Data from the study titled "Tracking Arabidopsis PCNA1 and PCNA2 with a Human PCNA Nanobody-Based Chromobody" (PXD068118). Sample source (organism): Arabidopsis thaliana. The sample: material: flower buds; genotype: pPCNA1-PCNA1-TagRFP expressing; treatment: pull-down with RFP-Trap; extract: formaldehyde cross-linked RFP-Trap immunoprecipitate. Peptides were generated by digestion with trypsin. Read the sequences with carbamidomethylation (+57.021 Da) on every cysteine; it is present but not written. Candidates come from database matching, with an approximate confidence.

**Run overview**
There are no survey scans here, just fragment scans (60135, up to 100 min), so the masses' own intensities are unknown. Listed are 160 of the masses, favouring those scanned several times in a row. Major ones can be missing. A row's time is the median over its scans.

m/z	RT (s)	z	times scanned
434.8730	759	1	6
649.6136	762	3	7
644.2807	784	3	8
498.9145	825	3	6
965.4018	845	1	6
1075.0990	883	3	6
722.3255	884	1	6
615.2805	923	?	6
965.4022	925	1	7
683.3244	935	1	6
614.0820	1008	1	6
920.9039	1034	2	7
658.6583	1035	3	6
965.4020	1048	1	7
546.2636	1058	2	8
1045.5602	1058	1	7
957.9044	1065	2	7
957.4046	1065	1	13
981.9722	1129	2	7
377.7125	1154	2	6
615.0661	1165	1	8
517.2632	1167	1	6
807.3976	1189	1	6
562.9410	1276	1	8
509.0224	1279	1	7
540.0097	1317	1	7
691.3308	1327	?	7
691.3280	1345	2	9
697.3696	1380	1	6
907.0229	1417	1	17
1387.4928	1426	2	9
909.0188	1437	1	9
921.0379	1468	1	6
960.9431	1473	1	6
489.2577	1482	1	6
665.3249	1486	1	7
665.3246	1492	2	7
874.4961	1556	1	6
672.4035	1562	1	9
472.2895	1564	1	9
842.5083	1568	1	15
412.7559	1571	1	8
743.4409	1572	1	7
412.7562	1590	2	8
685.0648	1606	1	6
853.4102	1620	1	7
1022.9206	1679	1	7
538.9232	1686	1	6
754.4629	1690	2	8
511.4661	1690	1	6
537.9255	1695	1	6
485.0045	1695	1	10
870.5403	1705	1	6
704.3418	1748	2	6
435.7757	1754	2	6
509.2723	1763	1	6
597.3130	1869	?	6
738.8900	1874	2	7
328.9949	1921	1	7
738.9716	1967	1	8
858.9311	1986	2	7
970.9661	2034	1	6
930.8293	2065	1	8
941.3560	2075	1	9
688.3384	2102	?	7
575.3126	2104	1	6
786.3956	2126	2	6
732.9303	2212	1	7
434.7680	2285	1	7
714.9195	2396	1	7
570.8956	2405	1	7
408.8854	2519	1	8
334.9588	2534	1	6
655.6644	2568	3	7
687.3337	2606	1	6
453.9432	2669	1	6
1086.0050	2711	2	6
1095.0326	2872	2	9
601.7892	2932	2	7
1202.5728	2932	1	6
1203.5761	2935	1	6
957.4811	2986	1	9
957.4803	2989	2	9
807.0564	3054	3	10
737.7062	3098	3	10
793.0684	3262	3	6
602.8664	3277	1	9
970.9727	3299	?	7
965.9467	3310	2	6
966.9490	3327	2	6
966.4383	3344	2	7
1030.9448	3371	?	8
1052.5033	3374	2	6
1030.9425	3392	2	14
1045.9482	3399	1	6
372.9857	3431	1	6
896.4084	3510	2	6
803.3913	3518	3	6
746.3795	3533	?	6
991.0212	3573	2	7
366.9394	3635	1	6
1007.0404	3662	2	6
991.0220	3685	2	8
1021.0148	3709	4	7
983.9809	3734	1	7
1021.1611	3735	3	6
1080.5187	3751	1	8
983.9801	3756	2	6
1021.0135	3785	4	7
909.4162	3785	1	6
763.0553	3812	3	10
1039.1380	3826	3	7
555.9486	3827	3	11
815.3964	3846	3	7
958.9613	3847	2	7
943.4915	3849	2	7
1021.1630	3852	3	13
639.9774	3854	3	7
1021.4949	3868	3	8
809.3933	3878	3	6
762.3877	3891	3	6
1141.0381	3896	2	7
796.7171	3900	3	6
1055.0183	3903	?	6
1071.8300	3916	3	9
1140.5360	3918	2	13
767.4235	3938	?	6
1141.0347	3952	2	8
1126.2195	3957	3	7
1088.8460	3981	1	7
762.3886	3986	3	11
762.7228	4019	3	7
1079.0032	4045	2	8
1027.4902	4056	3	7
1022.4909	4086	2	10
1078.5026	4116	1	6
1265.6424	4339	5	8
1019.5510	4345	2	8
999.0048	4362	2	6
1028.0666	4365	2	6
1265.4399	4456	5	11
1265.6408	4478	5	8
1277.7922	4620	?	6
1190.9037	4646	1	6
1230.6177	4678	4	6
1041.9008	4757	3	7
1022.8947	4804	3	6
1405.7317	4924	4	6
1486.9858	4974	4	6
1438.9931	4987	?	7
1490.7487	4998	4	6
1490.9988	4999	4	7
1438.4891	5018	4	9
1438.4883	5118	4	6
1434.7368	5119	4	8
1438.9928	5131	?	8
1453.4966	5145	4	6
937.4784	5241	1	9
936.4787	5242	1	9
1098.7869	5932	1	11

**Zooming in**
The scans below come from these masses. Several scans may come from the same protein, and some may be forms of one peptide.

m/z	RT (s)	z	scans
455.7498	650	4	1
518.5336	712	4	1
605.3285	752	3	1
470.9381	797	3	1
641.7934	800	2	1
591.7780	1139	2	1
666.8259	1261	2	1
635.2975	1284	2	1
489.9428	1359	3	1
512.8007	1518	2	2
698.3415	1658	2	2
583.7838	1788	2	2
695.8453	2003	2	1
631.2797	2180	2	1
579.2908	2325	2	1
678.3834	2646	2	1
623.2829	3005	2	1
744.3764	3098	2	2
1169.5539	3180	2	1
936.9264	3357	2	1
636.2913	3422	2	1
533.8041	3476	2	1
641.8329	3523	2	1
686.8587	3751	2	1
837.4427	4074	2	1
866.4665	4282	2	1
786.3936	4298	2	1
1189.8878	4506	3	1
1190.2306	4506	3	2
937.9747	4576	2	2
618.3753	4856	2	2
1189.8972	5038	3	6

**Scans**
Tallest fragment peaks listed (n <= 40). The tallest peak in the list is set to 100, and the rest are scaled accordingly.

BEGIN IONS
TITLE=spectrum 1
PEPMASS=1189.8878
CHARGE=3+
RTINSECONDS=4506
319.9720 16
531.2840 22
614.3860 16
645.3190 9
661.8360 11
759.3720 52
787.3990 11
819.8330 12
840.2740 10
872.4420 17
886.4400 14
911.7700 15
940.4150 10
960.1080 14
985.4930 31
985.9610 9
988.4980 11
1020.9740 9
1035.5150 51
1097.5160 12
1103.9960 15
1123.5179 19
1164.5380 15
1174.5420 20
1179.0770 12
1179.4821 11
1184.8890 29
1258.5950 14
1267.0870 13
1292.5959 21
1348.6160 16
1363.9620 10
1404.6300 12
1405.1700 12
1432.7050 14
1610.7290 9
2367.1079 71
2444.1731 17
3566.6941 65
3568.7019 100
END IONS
Call: TPEVTCVVVDVSQDDPEVQ[+0.9840]FTWYINNEQVR (very weak); TPEVTCVVVDVSQDDPEVQFTWYINNEQVR as its M+1 isotope (very weak); TPEVTCVVVDVSQ[+0.9840]DDPEVQFTWYINNEQVR (very weak)
Annotated peaks for the first candidate: 531.2840 -> y4+, 645.3190 -> y5+, 661.8360 -> y10++, 759.3720 -> y6+, 872.4420 -> y7+, 886.4400 -> b8+, 985.4930 -> b9+, 1035.5150 -> y8+

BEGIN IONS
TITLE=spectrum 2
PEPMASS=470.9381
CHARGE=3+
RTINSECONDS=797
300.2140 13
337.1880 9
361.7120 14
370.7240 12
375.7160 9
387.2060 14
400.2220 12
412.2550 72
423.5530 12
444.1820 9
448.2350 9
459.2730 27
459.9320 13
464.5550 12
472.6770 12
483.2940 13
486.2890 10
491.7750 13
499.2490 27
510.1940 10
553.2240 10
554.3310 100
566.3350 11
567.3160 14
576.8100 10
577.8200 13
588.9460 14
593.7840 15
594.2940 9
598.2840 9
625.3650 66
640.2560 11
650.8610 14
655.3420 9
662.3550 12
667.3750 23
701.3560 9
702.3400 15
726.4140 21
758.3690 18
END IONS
Call: IKSPSATTAAAPPAK (strong)
From: Probable transcription factor At1g61730 (At1g61730, Q9SYA9)
Annotated peaks: 337.1880 -> internal AAPP, 400.2220 -> internal KSPS, 412.2550 -> y4+, 483.2940 -> y5+, 554.3310 -> y6+, 566.3350 -> b6-H2O+, 567.3160 -> b6-NH3+, 625.3650 -> y7+, 667.3750 -> b7-H2O+, 726.4140 -> y8+

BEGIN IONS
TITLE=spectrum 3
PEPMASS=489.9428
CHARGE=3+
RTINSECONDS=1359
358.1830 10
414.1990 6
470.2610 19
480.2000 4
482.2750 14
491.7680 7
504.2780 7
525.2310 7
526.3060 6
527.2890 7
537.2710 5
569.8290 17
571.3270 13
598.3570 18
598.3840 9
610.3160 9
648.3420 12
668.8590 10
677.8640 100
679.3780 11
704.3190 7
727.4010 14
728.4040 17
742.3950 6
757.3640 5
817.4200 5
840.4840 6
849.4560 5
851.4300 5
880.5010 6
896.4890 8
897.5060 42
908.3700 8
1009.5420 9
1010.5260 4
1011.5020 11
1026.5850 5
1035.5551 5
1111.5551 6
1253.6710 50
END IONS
Call: ITDIQGIEKPEPK (very strong)
From: Large ribosomal subunit protein bL21m (RPL21M, Q8L9A0)
Annotated peaks: 414.1990 -> internal DIQG, 470.2610 -> y4+, 504.2780 -> y9-H2O++, 569.8290 -> y10++, 598.3570 -> y5+, 610.3160 -> b6-H2O+, 668.8590 -> y12-H2O++, 677.8640 -> y12++, 727.4010 -> y6+, 840.4840 -> y7+, 897.5060 -> y8+, 1253.6710 -> y11+

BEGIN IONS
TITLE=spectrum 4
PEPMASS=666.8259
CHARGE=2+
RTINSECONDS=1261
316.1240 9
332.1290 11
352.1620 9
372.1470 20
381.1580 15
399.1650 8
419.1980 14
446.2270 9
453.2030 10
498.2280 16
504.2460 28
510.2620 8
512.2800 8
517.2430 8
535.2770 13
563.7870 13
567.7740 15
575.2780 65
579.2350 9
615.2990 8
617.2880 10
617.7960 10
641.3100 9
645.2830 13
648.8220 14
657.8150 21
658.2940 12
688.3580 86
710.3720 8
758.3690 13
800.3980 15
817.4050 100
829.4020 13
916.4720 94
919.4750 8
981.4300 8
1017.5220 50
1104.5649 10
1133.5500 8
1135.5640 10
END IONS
Call: GGGGSTVELAEEAR (very strong)
From: Phenylalanine ammonia-lyase 4 (PAL4, Q9SS45)
Annotated peaks: 316.1240 -> b5+, 399.1650 -> b6-H2O+, 498.2280 -> b7-H2O+, 504.2460 -> y4+, 575.2780 -> y5+, 617.2880 -> a8+, 645.2830 -> b8+, 657.8150 -> parent-H2O++, 688.3580 -> y6+, 758.3690 -> b9+, 817.4050 -> y7+, 829.4020 -> b10+, 916.4720 -> y8+, 1017.5220 -> y9+, 1104.5649 -> y10+

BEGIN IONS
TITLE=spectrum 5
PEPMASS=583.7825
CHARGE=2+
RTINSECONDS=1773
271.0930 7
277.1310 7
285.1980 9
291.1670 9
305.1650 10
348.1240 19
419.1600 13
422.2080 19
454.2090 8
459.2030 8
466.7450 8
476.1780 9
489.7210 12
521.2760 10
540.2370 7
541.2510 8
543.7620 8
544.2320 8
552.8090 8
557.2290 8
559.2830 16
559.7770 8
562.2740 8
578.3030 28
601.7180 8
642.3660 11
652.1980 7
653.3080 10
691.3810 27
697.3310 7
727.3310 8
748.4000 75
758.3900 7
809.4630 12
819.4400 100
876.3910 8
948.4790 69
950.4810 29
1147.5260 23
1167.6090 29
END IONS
Call: SMEAGIGVMGSK (very strong)
From: Large ribosomal subunit protein uL3c (RPL3A, Q9SKX4)
Annotated peaks: 291.1670 -> y3+, 348.1240 -> b3+, 419.1600 -> b4+, 422.2080 -> y4+, 476.1780 -> b5+, 521.2760 -> y5+, 578.3030 -> y6+, 691.3810 -> y7+, 748.4000 -> y8+, 819.4400 -> y9+, 876.3910 -> b9+, 948.4790 -> y10+

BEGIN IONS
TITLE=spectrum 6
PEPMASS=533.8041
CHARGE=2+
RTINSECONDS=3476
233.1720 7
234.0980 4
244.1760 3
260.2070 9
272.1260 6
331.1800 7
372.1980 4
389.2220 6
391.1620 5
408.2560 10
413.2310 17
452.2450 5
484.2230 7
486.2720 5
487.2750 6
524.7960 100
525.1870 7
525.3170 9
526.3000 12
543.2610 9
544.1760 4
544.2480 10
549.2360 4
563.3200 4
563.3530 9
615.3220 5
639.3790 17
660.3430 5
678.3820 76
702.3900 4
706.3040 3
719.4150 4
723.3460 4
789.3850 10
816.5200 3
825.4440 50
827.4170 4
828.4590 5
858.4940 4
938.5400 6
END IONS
Call: QIFN[+0.9840]GVFLK (very strong)
From: Large ribosomal subunit protein uL30x (RPL7C, P60039) (or a close relative)
Annotated peaks: 272.1260 -> internal N[+0.9840]GV, 331.1800 -> y6-NH3++, 372.1980 -> b3-NH3+, 389.2220 -> b3+, 413.2310 -> y7++, 524.7960 -> parent-H2O++, 543.2610 -> b5-H2O+, 544.2480 -> b5-NH3+, 563.3530 -> y5+, 660.3430 -> b6+, 678.3820 -> y6+, 789.3850 -> b7-H2O+, 825.4440 -> y7+, 938.5400 -> y8+

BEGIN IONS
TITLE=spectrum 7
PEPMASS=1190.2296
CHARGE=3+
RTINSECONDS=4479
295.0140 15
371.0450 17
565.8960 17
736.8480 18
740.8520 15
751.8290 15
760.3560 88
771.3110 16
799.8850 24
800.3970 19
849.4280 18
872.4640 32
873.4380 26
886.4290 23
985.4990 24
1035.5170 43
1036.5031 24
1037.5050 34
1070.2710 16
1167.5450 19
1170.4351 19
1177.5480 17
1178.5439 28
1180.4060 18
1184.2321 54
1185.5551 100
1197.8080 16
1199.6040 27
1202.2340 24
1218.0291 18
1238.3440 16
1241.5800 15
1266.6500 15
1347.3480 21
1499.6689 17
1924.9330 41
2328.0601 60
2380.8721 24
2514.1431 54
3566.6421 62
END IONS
Call: TPEVTCVVVDVSQDDPEVQFTWYINN[+0.9840]EQVR as its M+1 isotope (moderate)
Annotated peaks: 760.3560 -> y6+, 799.8850 -> y12++, 849.4280 -> y13++, 873.4380 -> y7+, 886.4290 -> b8+, 985.4990 -> b9+, 1036.5031 -> y8+, 1037.5050 -> y8+ 13C, 1199.6040 -> b11+, 2328.0601 -> b21-H2O+, 2514.1431 -> b22-H2O+

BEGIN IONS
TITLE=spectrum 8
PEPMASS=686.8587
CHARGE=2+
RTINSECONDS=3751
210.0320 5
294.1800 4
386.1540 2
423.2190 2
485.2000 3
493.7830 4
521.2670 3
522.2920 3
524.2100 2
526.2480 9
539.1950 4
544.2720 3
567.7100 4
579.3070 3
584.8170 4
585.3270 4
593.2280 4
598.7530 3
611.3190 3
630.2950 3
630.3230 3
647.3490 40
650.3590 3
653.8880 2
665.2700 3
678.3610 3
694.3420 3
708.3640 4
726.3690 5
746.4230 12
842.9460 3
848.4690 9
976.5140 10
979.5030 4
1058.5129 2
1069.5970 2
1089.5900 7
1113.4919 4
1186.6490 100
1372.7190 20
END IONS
Call: GEPLETVPFLDR (very strong)
From: Spermidine hydroxycinnamoyl transferase (SHT, O64470)
Annotated peaks: 526.2480 -> b5+, 584.8170 -> y10-H2O++, 630.3230 -> y5-NH3+, 647.3490 -> y5+, 708.3640 -> b7-H2O+, 726.3690 -> b7+, 746.4230 -> y6+, 976.5140 -> y8+, 1089.5900 -> y9+, 1186.6490 -> y10+, 1372.7190 -> parent+

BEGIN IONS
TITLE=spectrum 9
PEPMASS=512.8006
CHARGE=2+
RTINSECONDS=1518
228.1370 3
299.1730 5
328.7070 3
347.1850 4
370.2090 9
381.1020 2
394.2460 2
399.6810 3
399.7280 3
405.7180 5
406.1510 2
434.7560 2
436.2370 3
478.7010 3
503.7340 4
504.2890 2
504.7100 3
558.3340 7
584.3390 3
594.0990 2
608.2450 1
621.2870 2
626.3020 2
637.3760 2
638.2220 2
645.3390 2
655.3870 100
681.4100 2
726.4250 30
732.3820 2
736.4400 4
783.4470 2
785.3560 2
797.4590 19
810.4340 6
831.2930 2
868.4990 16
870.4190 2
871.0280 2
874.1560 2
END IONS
Call: GVAAAPLVGGGR (very strong)
From: Beta-hexosaminidase 3 (HEXO3, Q8L7S6)
Annotated peaks: 228.1370 -> b3+, 299.1730 -> b4+, 370.2090 -> b5+, 434.7560 -> y10++, 504.2890 -> parent-NH3++, 558.3340 -> y6+, 655.3870 -> y7+, 726.4250 -> y8+, 736.4400 -> b9+, 797.4590 -> y9+, 868.4990 -> y10+

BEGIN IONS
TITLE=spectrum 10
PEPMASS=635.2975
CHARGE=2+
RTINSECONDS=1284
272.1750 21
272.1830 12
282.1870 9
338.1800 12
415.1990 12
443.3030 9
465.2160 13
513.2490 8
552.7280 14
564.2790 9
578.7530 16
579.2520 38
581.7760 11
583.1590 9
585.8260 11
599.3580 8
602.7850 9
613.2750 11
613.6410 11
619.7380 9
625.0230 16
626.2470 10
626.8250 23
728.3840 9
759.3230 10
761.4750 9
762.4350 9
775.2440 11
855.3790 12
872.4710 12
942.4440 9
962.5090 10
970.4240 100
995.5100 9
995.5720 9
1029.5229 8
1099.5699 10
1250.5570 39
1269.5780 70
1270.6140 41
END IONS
Call: LWN[+0.9840]GAYSSSQR (weak)
From: Beta-hexosaminidase 3 (HEXO3, Q8L7S6), if the peptide is right
Annotated peaks: 272.1750 -> a2+, 415.1990 -> b3+, 564.2790 -> y5+, 578.7530 -> y10++, 855.3790 -> y8+, 970.4240 -> y9+

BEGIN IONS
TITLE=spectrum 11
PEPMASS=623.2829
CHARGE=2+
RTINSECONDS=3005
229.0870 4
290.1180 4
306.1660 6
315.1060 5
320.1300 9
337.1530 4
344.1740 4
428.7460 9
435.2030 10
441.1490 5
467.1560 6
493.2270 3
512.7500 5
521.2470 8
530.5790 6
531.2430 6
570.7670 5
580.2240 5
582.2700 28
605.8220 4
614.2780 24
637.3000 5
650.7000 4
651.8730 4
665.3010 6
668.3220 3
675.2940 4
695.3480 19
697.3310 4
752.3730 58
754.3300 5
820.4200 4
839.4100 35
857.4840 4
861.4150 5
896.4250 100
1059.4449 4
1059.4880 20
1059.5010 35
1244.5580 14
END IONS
Call: DAYGSGLFEMR (very strong)
From: Xyloglucan endotransglucosylase/hydrolase protein 3 (XTH3, Q9LJR7)
Annotated peaks: 435.2030 -> y3+, 521.2470 -> y9-H2O++, 582.2700 -> y4+, 614.2780 -> parent-H2O++, 695.3480 -> y5+, 752.3730 -> y6+, 839.4100 -> y7+, 896.4250 -> y8+, 1059.4880 -> y9+

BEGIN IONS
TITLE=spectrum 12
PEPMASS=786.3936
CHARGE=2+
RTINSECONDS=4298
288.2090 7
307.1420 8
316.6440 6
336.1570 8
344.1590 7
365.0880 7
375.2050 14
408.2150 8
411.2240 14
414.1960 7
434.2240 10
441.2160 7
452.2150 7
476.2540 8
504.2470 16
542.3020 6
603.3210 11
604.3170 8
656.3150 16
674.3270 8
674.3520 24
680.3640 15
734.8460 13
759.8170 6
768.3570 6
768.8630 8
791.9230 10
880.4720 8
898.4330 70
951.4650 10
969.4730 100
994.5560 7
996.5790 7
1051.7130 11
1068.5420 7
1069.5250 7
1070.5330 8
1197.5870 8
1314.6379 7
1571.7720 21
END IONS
Call: FLNEVASMFVEASK (very strong)
From: Probable transcription factor At1g61730 (At1g61730, Q9SYA9)
Annotated peaks: 375.2050 -> b3+, 414.1960 -> internal NEVA, 434.2240 -> y4+, 476.2540 -> a4+, 504.2470 -> b4+, 603.3210 -> b5+, 656.3150 -> y12++, 674.3520 -> b6+, 680.3640 -> y6+, 898.4330 -> y8+, 951.4650 -> y9-H2O+, 969.4730 -> y9+, 1068.5420 -> y10+, 1197.5870 -> y11+, 1571.7720 -> parent+

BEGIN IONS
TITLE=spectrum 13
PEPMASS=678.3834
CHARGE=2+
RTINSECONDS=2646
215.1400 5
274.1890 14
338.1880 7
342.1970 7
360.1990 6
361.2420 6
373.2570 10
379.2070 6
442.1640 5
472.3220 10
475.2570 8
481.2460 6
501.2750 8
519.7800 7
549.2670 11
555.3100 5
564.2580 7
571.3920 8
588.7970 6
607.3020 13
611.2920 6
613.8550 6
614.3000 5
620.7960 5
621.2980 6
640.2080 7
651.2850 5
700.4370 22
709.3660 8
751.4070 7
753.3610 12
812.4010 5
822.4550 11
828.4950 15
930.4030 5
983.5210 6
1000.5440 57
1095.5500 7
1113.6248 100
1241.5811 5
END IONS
Call: ELLN[+0.9840]GQEVVVVR (very strong)
From: Large ribosomal subunit protein uL13x (RPL13AC, Q9SVR0)
Annotated peaks: 215.1400 -> a2+, 274.1890 -> y2+, 373.2570 -> y3+, 472.3220 -> y4+, 571.3920 -> y5+, 613.8550 -> y11++, 700.4370 -> y6+, 828.4950 -> y7+, 983.5210 -> b9+, 1000.5440 -> y9+, 1113.6248 -> y10+

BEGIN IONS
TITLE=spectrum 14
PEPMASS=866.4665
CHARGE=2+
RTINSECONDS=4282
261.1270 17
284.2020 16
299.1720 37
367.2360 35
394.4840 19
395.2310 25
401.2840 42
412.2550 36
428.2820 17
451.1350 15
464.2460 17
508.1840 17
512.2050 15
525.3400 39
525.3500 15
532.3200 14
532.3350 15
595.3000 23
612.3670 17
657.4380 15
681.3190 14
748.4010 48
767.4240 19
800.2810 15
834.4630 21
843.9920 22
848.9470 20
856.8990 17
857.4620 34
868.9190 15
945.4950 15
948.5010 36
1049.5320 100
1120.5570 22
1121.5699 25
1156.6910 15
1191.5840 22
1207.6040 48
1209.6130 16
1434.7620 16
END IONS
Call: QAVLLSATEASEMILR (very strong)
From: T-complex protein 1 subunit beta (CCT2, Q940P8)
Annotated peaks: 299.1720 -> b3+, 395.2310 -> b4-NH3+, 401.2840 -> y3+, 412.2550 -> b4+, 525.3400 -> b5+, 532.3350 -> y4+, 595.3000 -> y11-H2O++, 612.3670 -> b6+, 748.4010 -> y6+, 767.4240 -> b8-NH3+, 857.4620 -> parent-H2O++, 1049.5320 -> y9+, 1120.5570 -> y10+, 1121.5699 -> y10+ 13C, 1207.6040 -> y11+

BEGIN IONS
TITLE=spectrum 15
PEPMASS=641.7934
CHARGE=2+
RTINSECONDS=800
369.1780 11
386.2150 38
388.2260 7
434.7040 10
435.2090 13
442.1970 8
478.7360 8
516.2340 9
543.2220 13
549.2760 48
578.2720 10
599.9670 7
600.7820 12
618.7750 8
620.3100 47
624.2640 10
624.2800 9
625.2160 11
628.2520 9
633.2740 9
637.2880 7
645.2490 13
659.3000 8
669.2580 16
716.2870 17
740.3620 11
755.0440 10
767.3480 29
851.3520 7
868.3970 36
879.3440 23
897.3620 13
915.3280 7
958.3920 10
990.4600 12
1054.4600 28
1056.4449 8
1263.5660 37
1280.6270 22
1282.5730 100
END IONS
Call: EVGETM[+15.9949]AYPNR (very strong)
From: Histone deacetylase complex subunit SAP18 (At2g45640, O64644)
Annotated peaks: 386.2150 -> y3+, 434.7040 -> y7++, 516.2340 -> b5+, 549.2760 -> y4+, 620.3100 -> y5+, 633.2740 -> parent-NH3++, 645.2490 -> b6-H2O+, 716.2870 -> b7-H2O+, 767.3480 -> y6+, 868.3970 -> y7+, 879.3440 -> b8-H2O+, 897.3620 -> b8+, 990.4600 -> y9-CH4SO+, 1054.4600 -> y9+, 1282.5730 -> parent+

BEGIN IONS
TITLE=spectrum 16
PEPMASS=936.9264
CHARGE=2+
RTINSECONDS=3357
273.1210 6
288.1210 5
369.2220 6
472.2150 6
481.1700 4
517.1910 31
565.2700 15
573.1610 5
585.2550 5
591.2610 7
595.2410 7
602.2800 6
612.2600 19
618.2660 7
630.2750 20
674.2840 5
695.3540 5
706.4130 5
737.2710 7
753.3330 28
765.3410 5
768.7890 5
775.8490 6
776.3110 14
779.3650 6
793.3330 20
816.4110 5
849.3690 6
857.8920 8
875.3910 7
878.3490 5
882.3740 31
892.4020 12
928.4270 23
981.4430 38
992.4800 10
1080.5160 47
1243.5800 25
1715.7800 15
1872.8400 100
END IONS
Call: SAENN[+0.9840]LYVVEGMQFDR (weak); SAEN[+0.9840]NLYVVEGMQFDR (weak)
From: Chaperonin 60 subunit beta 1, chloroplastic (CPN60B1, P21240) (or a close relative)
Annotated peaks for the first candidate: 273.1210 -> y2-NH3+, 288.1210 -> b3+, 517.1910 -> b5+, 565.2700 -> y4+, 602.2800 -> a6+, 612.2600 -> b6-H2O+, 630.2750 -> b6+, 753.3330 -> y6+, 765.3410 -> a7+, 776.3110 -> b7-NH3+, 793.3330 -> b7+, 849.3690 -> y14-NH3++, 857.8920 -> y14++, 875.3910 -> b8-NH3+, 882.3740 -> y7+, 892.4020 -> b8+, 928.4270 -> parent-NH3++, 981.4430 -> y8+, 1080.5160 -> y9+, 1243.5800 -> y10+, 1872.8400 -> parent+

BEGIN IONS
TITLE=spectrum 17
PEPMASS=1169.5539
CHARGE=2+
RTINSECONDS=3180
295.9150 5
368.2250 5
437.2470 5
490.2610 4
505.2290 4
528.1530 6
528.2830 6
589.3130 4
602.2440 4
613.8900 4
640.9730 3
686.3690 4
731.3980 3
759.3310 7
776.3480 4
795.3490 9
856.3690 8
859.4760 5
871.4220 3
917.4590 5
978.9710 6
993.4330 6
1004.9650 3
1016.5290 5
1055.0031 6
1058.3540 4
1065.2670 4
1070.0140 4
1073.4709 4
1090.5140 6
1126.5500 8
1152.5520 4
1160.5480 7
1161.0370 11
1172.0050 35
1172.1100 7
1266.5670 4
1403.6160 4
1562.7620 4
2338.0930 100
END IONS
Call: SAATSSN[+0.9840]GVDSLSSGVDALQISDR (strong)
From: ABC transporter F family member 1 (ABCF1, Q9FJH6)
Annotated peaks: 490.2610 -> y4+, 505.2290 -> b6+, 602.2440 -> b7-H2O+, 731.3980 -> y6+, 776.3480 -> b9+, 917.4590 -> y8+, 1016.5290 -> y9+, 1055.0031 -> y21++, 1073.4709 -> b12-H2O+, 1090.5140 -> y22++, 1160.5480 -> parent-H2O++, 1161.0370 -> parent-NH3++, 1403.6160 -> b16-H2O+, 1562.7620 -> y15+, 2338.0930 -> parent+

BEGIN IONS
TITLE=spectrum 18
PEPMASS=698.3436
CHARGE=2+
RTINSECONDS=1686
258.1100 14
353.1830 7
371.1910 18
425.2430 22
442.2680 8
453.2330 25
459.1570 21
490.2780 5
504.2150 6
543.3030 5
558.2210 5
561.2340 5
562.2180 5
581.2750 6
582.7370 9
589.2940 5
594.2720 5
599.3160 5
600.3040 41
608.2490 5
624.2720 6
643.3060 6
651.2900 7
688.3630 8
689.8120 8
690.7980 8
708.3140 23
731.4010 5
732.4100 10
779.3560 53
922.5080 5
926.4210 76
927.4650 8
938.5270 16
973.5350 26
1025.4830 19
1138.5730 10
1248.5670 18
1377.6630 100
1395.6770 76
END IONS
Call: QELVFAGGSSTN[+0.9840]GK (strong)
From: Probable transcription factor At1g61730 (At1g61730, Q9SYA9)
Annotated peaks: 258.1100 -> b2+, 353.1830 -> b3-H2O+, 371.1910 -> b3+, 453.2330 -> b4-NH3+, 594.2720 -> y6+, 599.3160 -> b5-H2O+, 600.3040 -> b5-NH3+, 651.2900 -> y7+, 688.3630 -> b6+, 708.3140 -> y8+, 779.3560 -> y9+, 926.4210 -> y10+, 1025.4830 -> y11+, 1138.5730 -> y12+, 1395.6770 -> parent+

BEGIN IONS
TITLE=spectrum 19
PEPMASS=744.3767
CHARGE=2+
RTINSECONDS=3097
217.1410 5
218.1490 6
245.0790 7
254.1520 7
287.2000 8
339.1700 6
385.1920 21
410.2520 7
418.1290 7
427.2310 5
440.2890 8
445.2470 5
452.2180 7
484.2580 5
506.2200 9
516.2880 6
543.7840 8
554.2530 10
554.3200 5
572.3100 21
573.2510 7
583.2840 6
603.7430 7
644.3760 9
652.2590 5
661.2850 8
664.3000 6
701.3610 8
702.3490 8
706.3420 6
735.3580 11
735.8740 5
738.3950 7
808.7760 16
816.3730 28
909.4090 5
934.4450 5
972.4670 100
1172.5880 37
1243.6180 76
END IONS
Call: MIASLGVDEYYVK (very strong)
From: Probable transcription factor At1g61730 (At1g61730, Q9SYA9)
Annotated peaks: 217.1410 -> a2+, 245.0790 -> internal DE, 385.1920 -> b4-H2O+, 516.2880 -> b5+, 572.3100 -> y4+, 701.3610 -> y5+, 735.3580 -> parent-H2O++, 735.8740 -> parent-NH3++, 816.3730 -> y6+, 972.4670 -> y8+, 1172.5880 -> y10+, 1243.6180 -> y11+

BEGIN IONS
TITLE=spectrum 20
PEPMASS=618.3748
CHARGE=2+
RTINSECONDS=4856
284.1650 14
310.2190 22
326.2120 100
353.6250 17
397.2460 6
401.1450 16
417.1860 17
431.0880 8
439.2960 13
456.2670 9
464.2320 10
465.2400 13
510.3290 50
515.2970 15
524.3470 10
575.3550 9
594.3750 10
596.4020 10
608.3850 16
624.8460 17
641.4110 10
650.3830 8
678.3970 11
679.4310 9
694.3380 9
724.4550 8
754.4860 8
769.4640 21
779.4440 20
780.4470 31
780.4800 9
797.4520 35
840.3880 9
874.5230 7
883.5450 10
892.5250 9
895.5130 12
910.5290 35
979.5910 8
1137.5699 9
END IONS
Call: SPVIITWLPPL (very strong)
From: Subtilisin-like protease SBT1.3 (SBT1.3, Q9FLI4)
Annotated peaks: 284.1650 -> b3+, 326.2120 -> y3+, 397.2460 -> b4+, 439.2960 -> y4+, 510.3290 -> b5+, 524.3470 -> internal PVIIT, 769.4640 -> a7+, 779.4440 -> b7-H2O+, 797.4520 -> b7+, 892.5250 -> b8-H2O+, 910.5290 -> b8+

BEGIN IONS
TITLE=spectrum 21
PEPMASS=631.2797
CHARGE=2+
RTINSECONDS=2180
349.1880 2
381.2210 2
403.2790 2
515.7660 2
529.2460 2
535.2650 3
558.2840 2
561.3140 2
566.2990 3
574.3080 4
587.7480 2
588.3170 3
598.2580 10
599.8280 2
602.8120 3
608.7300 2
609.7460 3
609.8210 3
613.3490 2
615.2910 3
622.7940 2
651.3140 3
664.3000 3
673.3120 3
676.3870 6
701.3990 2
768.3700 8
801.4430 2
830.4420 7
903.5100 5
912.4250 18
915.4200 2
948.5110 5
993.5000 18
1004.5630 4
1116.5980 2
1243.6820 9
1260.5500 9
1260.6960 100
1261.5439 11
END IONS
Against scan 11, the neutral mass is about 15.99 Da heavier. Moved by the same mass: that scan's y4+ to 598.2580, y6+ to 768.3700, y8+ to 912.4250.
Call: DAYGSGLFEM[+15.9949]R (strong)
From: Xyloglucan endotransglucosylase/hydrolase protein 3 (XTH3, Q9LJR7)
Annotated peaks: 529.2460 -> y9-H2O++, 598.2580 -> y4+, 664.3000 -> b7+, 768.3700 -> y6+, 912.4250 -> y8+, 1261.5439 -> parent+

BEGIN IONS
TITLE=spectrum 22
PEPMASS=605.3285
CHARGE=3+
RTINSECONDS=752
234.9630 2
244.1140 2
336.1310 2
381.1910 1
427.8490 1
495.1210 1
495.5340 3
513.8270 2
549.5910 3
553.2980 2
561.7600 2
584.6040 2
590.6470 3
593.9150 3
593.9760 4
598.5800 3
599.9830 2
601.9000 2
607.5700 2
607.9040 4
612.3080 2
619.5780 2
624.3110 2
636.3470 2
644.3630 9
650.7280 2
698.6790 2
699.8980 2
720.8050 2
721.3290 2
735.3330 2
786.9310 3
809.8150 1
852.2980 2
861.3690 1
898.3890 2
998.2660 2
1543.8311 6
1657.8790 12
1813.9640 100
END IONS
Call: GVNQQPPRPKPEPVDR (strong)
From: Histone deacetylase complex subunit SAP18 (At2g45640, O64644)
Annotated peaks: 381.1910 -> b4-H2O+, 553.2980 -> y14+++, 624.3110 -> b6+, 644.3630 -> y11++, 1543.8311 -> y13+, 1657.8790 -> y14+, 1813.9640 -> parent+

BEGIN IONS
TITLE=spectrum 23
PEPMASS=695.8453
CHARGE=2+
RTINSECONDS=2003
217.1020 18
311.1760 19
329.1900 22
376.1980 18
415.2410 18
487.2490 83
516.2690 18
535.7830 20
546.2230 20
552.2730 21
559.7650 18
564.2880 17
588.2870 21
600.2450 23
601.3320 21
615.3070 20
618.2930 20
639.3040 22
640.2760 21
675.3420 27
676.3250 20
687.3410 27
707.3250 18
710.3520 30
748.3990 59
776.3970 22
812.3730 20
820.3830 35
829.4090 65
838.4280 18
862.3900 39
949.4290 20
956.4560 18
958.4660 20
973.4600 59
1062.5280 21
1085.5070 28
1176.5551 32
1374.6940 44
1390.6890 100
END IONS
Call: LTNIEGFEPNQ[+0.9840]K (weak); LTNIEGFEPN[+0.9840]QK (weak)
From: Large ribosomal subunit protein uL3c (RPL3A, Q9SKX4)
Annotated peaks for the first candidate: 311.1760 -> b3-H2O+, 487.2490 -> y4+, 639.3040 -> y11++, 687.3410 -> parent-NH3++, 820.3830 -> y7+, 949.4290 -> y8+, 1176.5551 -> y10+, 1390.6890 -> parent+

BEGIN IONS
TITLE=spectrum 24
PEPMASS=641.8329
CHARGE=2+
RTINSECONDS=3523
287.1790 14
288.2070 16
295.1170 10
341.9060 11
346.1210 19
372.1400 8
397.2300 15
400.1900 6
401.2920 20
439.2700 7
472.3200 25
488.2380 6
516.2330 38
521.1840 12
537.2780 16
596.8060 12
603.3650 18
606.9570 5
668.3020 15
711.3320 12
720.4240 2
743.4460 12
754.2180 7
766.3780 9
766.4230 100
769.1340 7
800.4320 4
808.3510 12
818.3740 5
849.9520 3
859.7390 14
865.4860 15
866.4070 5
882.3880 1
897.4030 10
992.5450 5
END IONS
Call: ASEEVYMALLR as its M+1 isotope (very strong)
From: PROP1-like PPR domain-containing protein (At1g19520, A0A654ECT9)
Annotated peaks: 288.2070 -> y2+, 401.2920 -> y3+, 472.3200 -> y4+, 488.2380 -> a5+, 516.2330 -> b5+, 596.8060 -> y10-H2O++, 603.3650 -> y5+, 766.4230 -> y6+, 865.4860 -> y7+

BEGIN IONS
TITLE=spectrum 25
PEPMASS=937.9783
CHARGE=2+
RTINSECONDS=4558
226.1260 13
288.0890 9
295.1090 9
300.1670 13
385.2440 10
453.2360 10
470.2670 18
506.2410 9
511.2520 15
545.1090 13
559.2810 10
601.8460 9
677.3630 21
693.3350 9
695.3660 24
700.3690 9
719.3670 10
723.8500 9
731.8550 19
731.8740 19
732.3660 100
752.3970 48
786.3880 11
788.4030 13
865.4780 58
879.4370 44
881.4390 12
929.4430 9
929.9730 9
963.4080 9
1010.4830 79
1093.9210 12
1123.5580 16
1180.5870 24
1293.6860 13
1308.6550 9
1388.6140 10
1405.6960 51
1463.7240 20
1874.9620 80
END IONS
Call: ALDLGPQGIMFPMIESR (very strong)
From: hypothetical protein (AT9943_LOCUS15222, A0A7G2EZJ7)
Annotated peaks: 470.2670 -> b5+, 677.3630 -> b7-H2O+, 695.3660 -> b7+, 731.8550 -> y13++, 732.3660 -> y6+, 752.3970 -> b8+, 788.4030 -> y14++, 865.4780 -> b9+, 879.4370 -> y7+, 1010.4830 -> y8+, 1123.5580 -> y9+, 1180.5870 -> y10+, 1308.6550 -> y11+, 1405.6960 -> y12+

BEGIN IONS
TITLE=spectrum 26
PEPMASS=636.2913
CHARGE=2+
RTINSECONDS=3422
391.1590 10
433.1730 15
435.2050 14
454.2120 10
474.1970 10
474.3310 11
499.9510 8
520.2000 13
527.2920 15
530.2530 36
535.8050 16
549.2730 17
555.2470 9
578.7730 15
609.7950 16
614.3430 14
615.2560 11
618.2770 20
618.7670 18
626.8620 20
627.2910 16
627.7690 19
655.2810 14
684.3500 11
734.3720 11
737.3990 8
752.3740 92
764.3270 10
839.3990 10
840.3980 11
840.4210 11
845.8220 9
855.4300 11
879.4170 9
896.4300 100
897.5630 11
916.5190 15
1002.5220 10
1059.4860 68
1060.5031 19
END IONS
Against scan 11, this peptide measures about 26.02 Da heavier. Recurring here: that scan's y3+, y6+, y7+, y8+ and y9+.
Call: [+26.0157]-DAYGSGLFEMR (strong)
From: Xyloglucan endotransglucosylase/hydrolase protein 3 (XTH3, Q9LJR7)
Annotated peaks: 433.1730 -> b4+, 435.2050 -> y3+, 520.2000 -> b5+, 530.2530 -> y9++, 627.2910 -> parent-H2O++, 627.7690 -> parent-NH3++, 734.3720 -> y6-H2O+, 752.3740 -> y6+, 839.3990 -> y7+, 879.4170 -> y8-NH3+, 896.4300 -> y8+, 1059.4860 -> y9+

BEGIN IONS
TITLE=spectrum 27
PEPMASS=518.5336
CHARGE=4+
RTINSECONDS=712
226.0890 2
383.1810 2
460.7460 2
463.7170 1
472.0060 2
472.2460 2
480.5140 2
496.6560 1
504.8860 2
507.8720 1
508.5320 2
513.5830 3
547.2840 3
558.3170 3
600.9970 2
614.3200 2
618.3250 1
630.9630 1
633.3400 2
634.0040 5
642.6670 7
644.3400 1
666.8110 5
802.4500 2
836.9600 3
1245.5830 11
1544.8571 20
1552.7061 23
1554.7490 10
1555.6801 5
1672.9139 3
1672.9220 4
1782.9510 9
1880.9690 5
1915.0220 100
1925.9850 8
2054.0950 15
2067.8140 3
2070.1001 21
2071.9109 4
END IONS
Call: GVNQQPPRPKPEPVDREK (strong)
From: Histone deacetylase complex subunit SAP18 (At2g45640, O64644)
Annotated peaks: 547.2840 -> y4+, 600.9970 -> y15+++, 836.9600 -> y14++, 1544.8571 -> y13+, 1672.9139 -> y14+, 1782.9510 -> y15-H2O+, 1915.0220 -> y16+

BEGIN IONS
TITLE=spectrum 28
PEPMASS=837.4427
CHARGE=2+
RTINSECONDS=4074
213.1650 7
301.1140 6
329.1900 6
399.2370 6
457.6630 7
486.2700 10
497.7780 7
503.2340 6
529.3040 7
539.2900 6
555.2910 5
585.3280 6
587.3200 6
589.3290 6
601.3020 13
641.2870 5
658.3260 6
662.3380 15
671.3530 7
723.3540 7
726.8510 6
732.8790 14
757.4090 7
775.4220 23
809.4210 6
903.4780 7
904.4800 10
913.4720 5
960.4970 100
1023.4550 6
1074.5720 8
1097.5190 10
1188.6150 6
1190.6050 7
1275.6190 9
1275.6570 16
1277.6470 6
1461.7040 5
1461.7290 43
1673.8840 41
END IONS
Call: VLWSDLGQLDSIEAK (very strong)
From: Protein RISC-INTERACTING CLEARING 3'-5' EXORIBONUCLEASE 2 (RICE2, Q9FNG3)
Annotated peaks: 399.2370 -> b3+, 486.2700 -> b4+, 529.3040 -> y5-H2O+, 601.3020 -> b5+, 662.3380 -> y6+, 757.4090 -> y7-H2O+, 775.4220 -> y7+, 903.4780 -> y8+, 960.4970 -> y9+, 1188.6150 -> y11+, 1275.6570 -> y12+, 1461.7290 -> y13+, 1673.8840 -> parent+

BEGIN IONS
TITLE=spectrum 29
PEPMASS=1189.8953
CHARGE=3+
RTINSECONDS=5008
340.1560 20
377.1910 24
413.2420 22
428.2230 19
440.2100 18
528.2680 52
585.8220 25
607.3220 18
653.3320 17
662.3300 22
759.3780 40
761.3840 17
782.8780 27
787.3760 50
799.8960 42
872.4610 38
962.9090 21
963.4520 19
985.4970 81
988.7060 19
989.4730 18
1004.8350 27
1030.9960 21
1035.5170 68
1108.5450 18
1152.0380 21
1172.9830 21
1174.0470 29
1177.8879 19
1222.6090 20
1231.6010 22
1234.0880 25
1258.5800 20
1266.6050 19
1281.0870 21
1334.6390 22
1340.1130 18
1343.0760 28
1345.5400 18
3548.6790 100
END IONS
Call: not identified

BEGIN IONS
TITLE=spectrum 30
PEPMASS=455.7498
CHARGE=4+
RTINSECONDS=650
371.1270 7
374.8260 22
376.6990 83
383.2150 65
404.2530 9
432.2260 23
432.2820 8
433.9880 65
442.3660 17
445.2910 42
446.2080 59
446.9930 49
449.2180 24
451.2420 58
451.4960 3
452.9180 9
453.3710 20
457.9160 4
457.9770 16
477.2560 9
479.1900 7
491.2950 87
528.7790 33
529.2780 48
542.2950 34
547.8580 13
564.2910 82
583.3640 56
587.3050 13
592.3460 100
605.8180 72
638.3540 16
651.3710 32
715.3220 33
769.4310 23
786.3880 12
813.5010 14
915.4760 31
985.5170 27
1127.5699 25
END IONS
Call: SGTKRPASEAAATTSTKR (strong)
From: Probable transcription factor At1g61730 (At1g61730, Q9SYA9)
Annotated peaks: 433.9880 -> y17++++, 449.2180 -> b9-NH3++, 451.2420 -> parent-H2O++++, 451.4960 -> parent-NH3++++, 491.2950 -> y4+, 528.7790 -> b11++, 564.2910 -> b12++, 592.3460 -> y5+, 605.8180 -> b13-H2O++, 985.5170 -> b10+, 1127.5699 -> b12+

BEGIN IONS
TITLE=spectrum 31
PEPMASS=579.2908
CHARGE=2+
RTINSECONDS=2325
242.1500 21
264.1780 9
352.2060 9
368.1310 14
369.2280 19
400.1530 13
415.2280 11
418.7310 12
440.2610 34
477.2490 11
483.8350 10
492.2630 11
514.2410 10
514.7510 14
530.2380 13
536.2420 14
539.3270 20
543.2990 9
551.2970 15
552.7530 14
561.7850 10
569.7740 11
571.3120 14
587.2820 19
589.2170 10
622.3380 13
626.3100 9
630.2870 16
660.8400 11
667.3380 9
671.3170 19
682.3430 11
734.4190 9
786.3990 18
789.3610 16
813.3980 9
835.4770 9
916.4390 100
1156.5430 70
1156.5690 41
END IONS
Call: LQMDMVAPPR (strong)
From: PROP1-like PPR domain-containing protein (At1g19520, A0A654ECT9)
Annotated peaks: 242.1500 -> b2+, 369.2280 -> y3+, 440.2610 -> y4+, 514.2410 -> y9-NH3++, 539.3270 -> y5+, 789.3610 -> b7+, 916.4390 -> y8+

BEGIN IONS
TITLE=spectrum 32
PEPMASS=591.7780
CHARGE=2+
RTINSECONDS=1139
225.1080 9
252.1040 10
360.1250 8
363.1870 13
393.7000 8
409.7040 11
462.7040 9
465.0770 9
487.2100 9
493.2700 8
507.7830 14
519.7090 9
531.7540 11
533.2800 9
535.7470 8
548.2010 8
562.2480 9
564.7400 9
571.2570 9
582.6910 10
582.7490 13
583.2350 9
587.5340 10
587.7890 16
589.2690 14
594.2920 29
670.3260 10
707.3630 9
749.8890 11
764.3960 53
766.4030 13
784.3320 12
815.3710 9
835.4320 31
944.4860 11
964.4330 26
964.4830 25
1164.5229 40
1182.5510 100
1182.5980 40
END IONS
Relative to scan 5, this peptide measures about 15.99 Da heavier. Moved by the same mass: scan 5's y6+ to 594.2920, y7+ to 707.3630, y8+ to 764.3960, y9+ to 835.4320, y10+ to 964.4830.
Call: SMEAGIGVM[+15.9949]GSK (strong)
From: Large ribosomal subunit protein uL3c (RPL3A, Q9SKX4)
Annotated peaks: 409.7040 -> y9-NH3++, 571.2570 -> b6-H2O+, 589.2690 -> b6+, 594.2920 -> y6+, 707.3630 -> y7+, 764.3960 -> y8+, 835.4320 -> y9+, 964.4830 -> y10+, 1182.5510 -> parent+

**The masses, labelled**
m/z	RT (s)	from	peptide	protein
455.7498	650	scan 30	SGTKRPASEAAATTSTKR	At1g61730
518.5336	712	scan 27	GVNQQPPRPKPEPVDREK	At2g45640
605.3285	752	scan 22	GVNQQPPRPKPEPVDR	At2g45640
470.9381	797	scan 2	IKSPSATTAAAPPAK	At1g61730
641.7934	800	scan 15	EVGETM[+15.9949]AYPNR	At2g45640
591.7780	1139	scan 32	SMEAGIGVM[+15.9949]GSK	RPL3A
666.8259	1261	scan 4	GGGGSTVELAEEAR	PAL4
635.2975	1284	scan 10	LWN[+0.9840]GAYSSSQR (only a guess)	HEXO3, if the peptide is right
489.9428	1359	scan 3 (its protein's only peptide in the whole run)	ITDIQGIEKPEPK	RPL21M (rests on one peptide)
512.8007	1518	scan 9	GVAAAPLVGGGR	HEXO3
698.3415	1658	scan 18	QELVFAGGSSTN[+0.9840]GK	At1g61730
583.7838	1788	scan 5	SMEAGIGVMGSK	RPL3A
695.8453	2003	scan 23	LTNIEGFEPNQ[+0.9840]K (site uncertain)	RPL3A
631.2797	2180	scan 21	DAYGSGLFEM[+15.9949]R	XTH3
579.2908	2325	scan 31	LQMDMVAPPR	PROP1-like PPR domain-containing protein (A0A654ECT9)
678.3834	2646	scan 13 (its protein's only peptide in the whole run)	ELLN[+0.9840]GQEVVVVR	RPL13AC (rests on one peptide)
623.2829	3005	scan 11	DAYGSGLFEMR	XTH3
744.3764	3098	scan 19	MIASLGVDEYYVK	At1g61730
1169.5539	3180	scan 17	SAATSSN[+0.9840]GVDSLSSGVDALQISDR	ABCF1
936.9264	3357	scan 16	SAENN[+0.9840]LYVVEGMQFDR (site uncertain)	CPN60B1 (or a close relative)
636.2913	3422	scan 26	[+26.0157]-DAYGSGLFEMR	XTH3
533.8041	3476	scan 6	QIFN[+0.9840]GVFLK	RPL7C (or a close relative)
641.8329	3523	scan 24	ASEEVYMALLR as its M+1 isotope	PROP1-like PPR domain-containing protein (A0A654ECT9)
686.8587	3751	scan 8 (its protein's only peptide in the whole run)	GEPLETVPFLDR	SHT (rests on one peptide)
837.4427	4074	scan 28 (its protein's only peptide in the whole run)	VLWSDLGQLDSIEAK	RICE2 (rests on one peptide)
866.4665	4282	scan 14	QAVLLSATEASEMILR	CCT2
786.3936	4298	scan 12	FLNEVASMFVEASK	At1g61730
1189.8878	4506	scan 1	TPEVTCVVVDVSQDDPEVQ[+0.9840]FTWYINNEQVR (modification uncertain)	-
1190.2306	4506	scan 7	TPEVTCVVVDVSQDDPEVQFTWYINN[+0.9840]EQVR as its M+1 isotope (uncertain)	-
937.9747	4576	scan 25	ALDLGPQGIMFPMIESR	hypothetical protein (A0A7G2EZJ7)
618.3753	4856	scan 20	SPVIITWLPPL	SBT1.3
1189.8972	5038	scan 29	unknown	-

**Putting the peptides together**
- Scans 2, 12, 18, 19 and 30: 5 peptides of Probable transcription factor At1g61730 (At1g61730, Q9SYA9). These scans cover residues 47-61, 124-141, 275-288, 310-322 and 357-370 of its 376 residues.
- Scans 5, 23 and 32: 2 peptides of Large ribosomal subunit protein uL3c (RPL3A, Q9SKX4). These scans cover residues 51-62 and 139-150 of its 271 residues.
- Scans 15, 22 and 27: 3 peptides of Histone deacetylase complex subunit SAP18 (At2g45640, O64644). These scans cover residues 20-37 and 117-127 of its 152 residues.
- Scans 24 and 31: 2 peptides of PROP1-like PPR domain-containing protein (At1g19520, A0A654ECT9). These scans cover residues 487-497 and 702-711 of its 725 residues.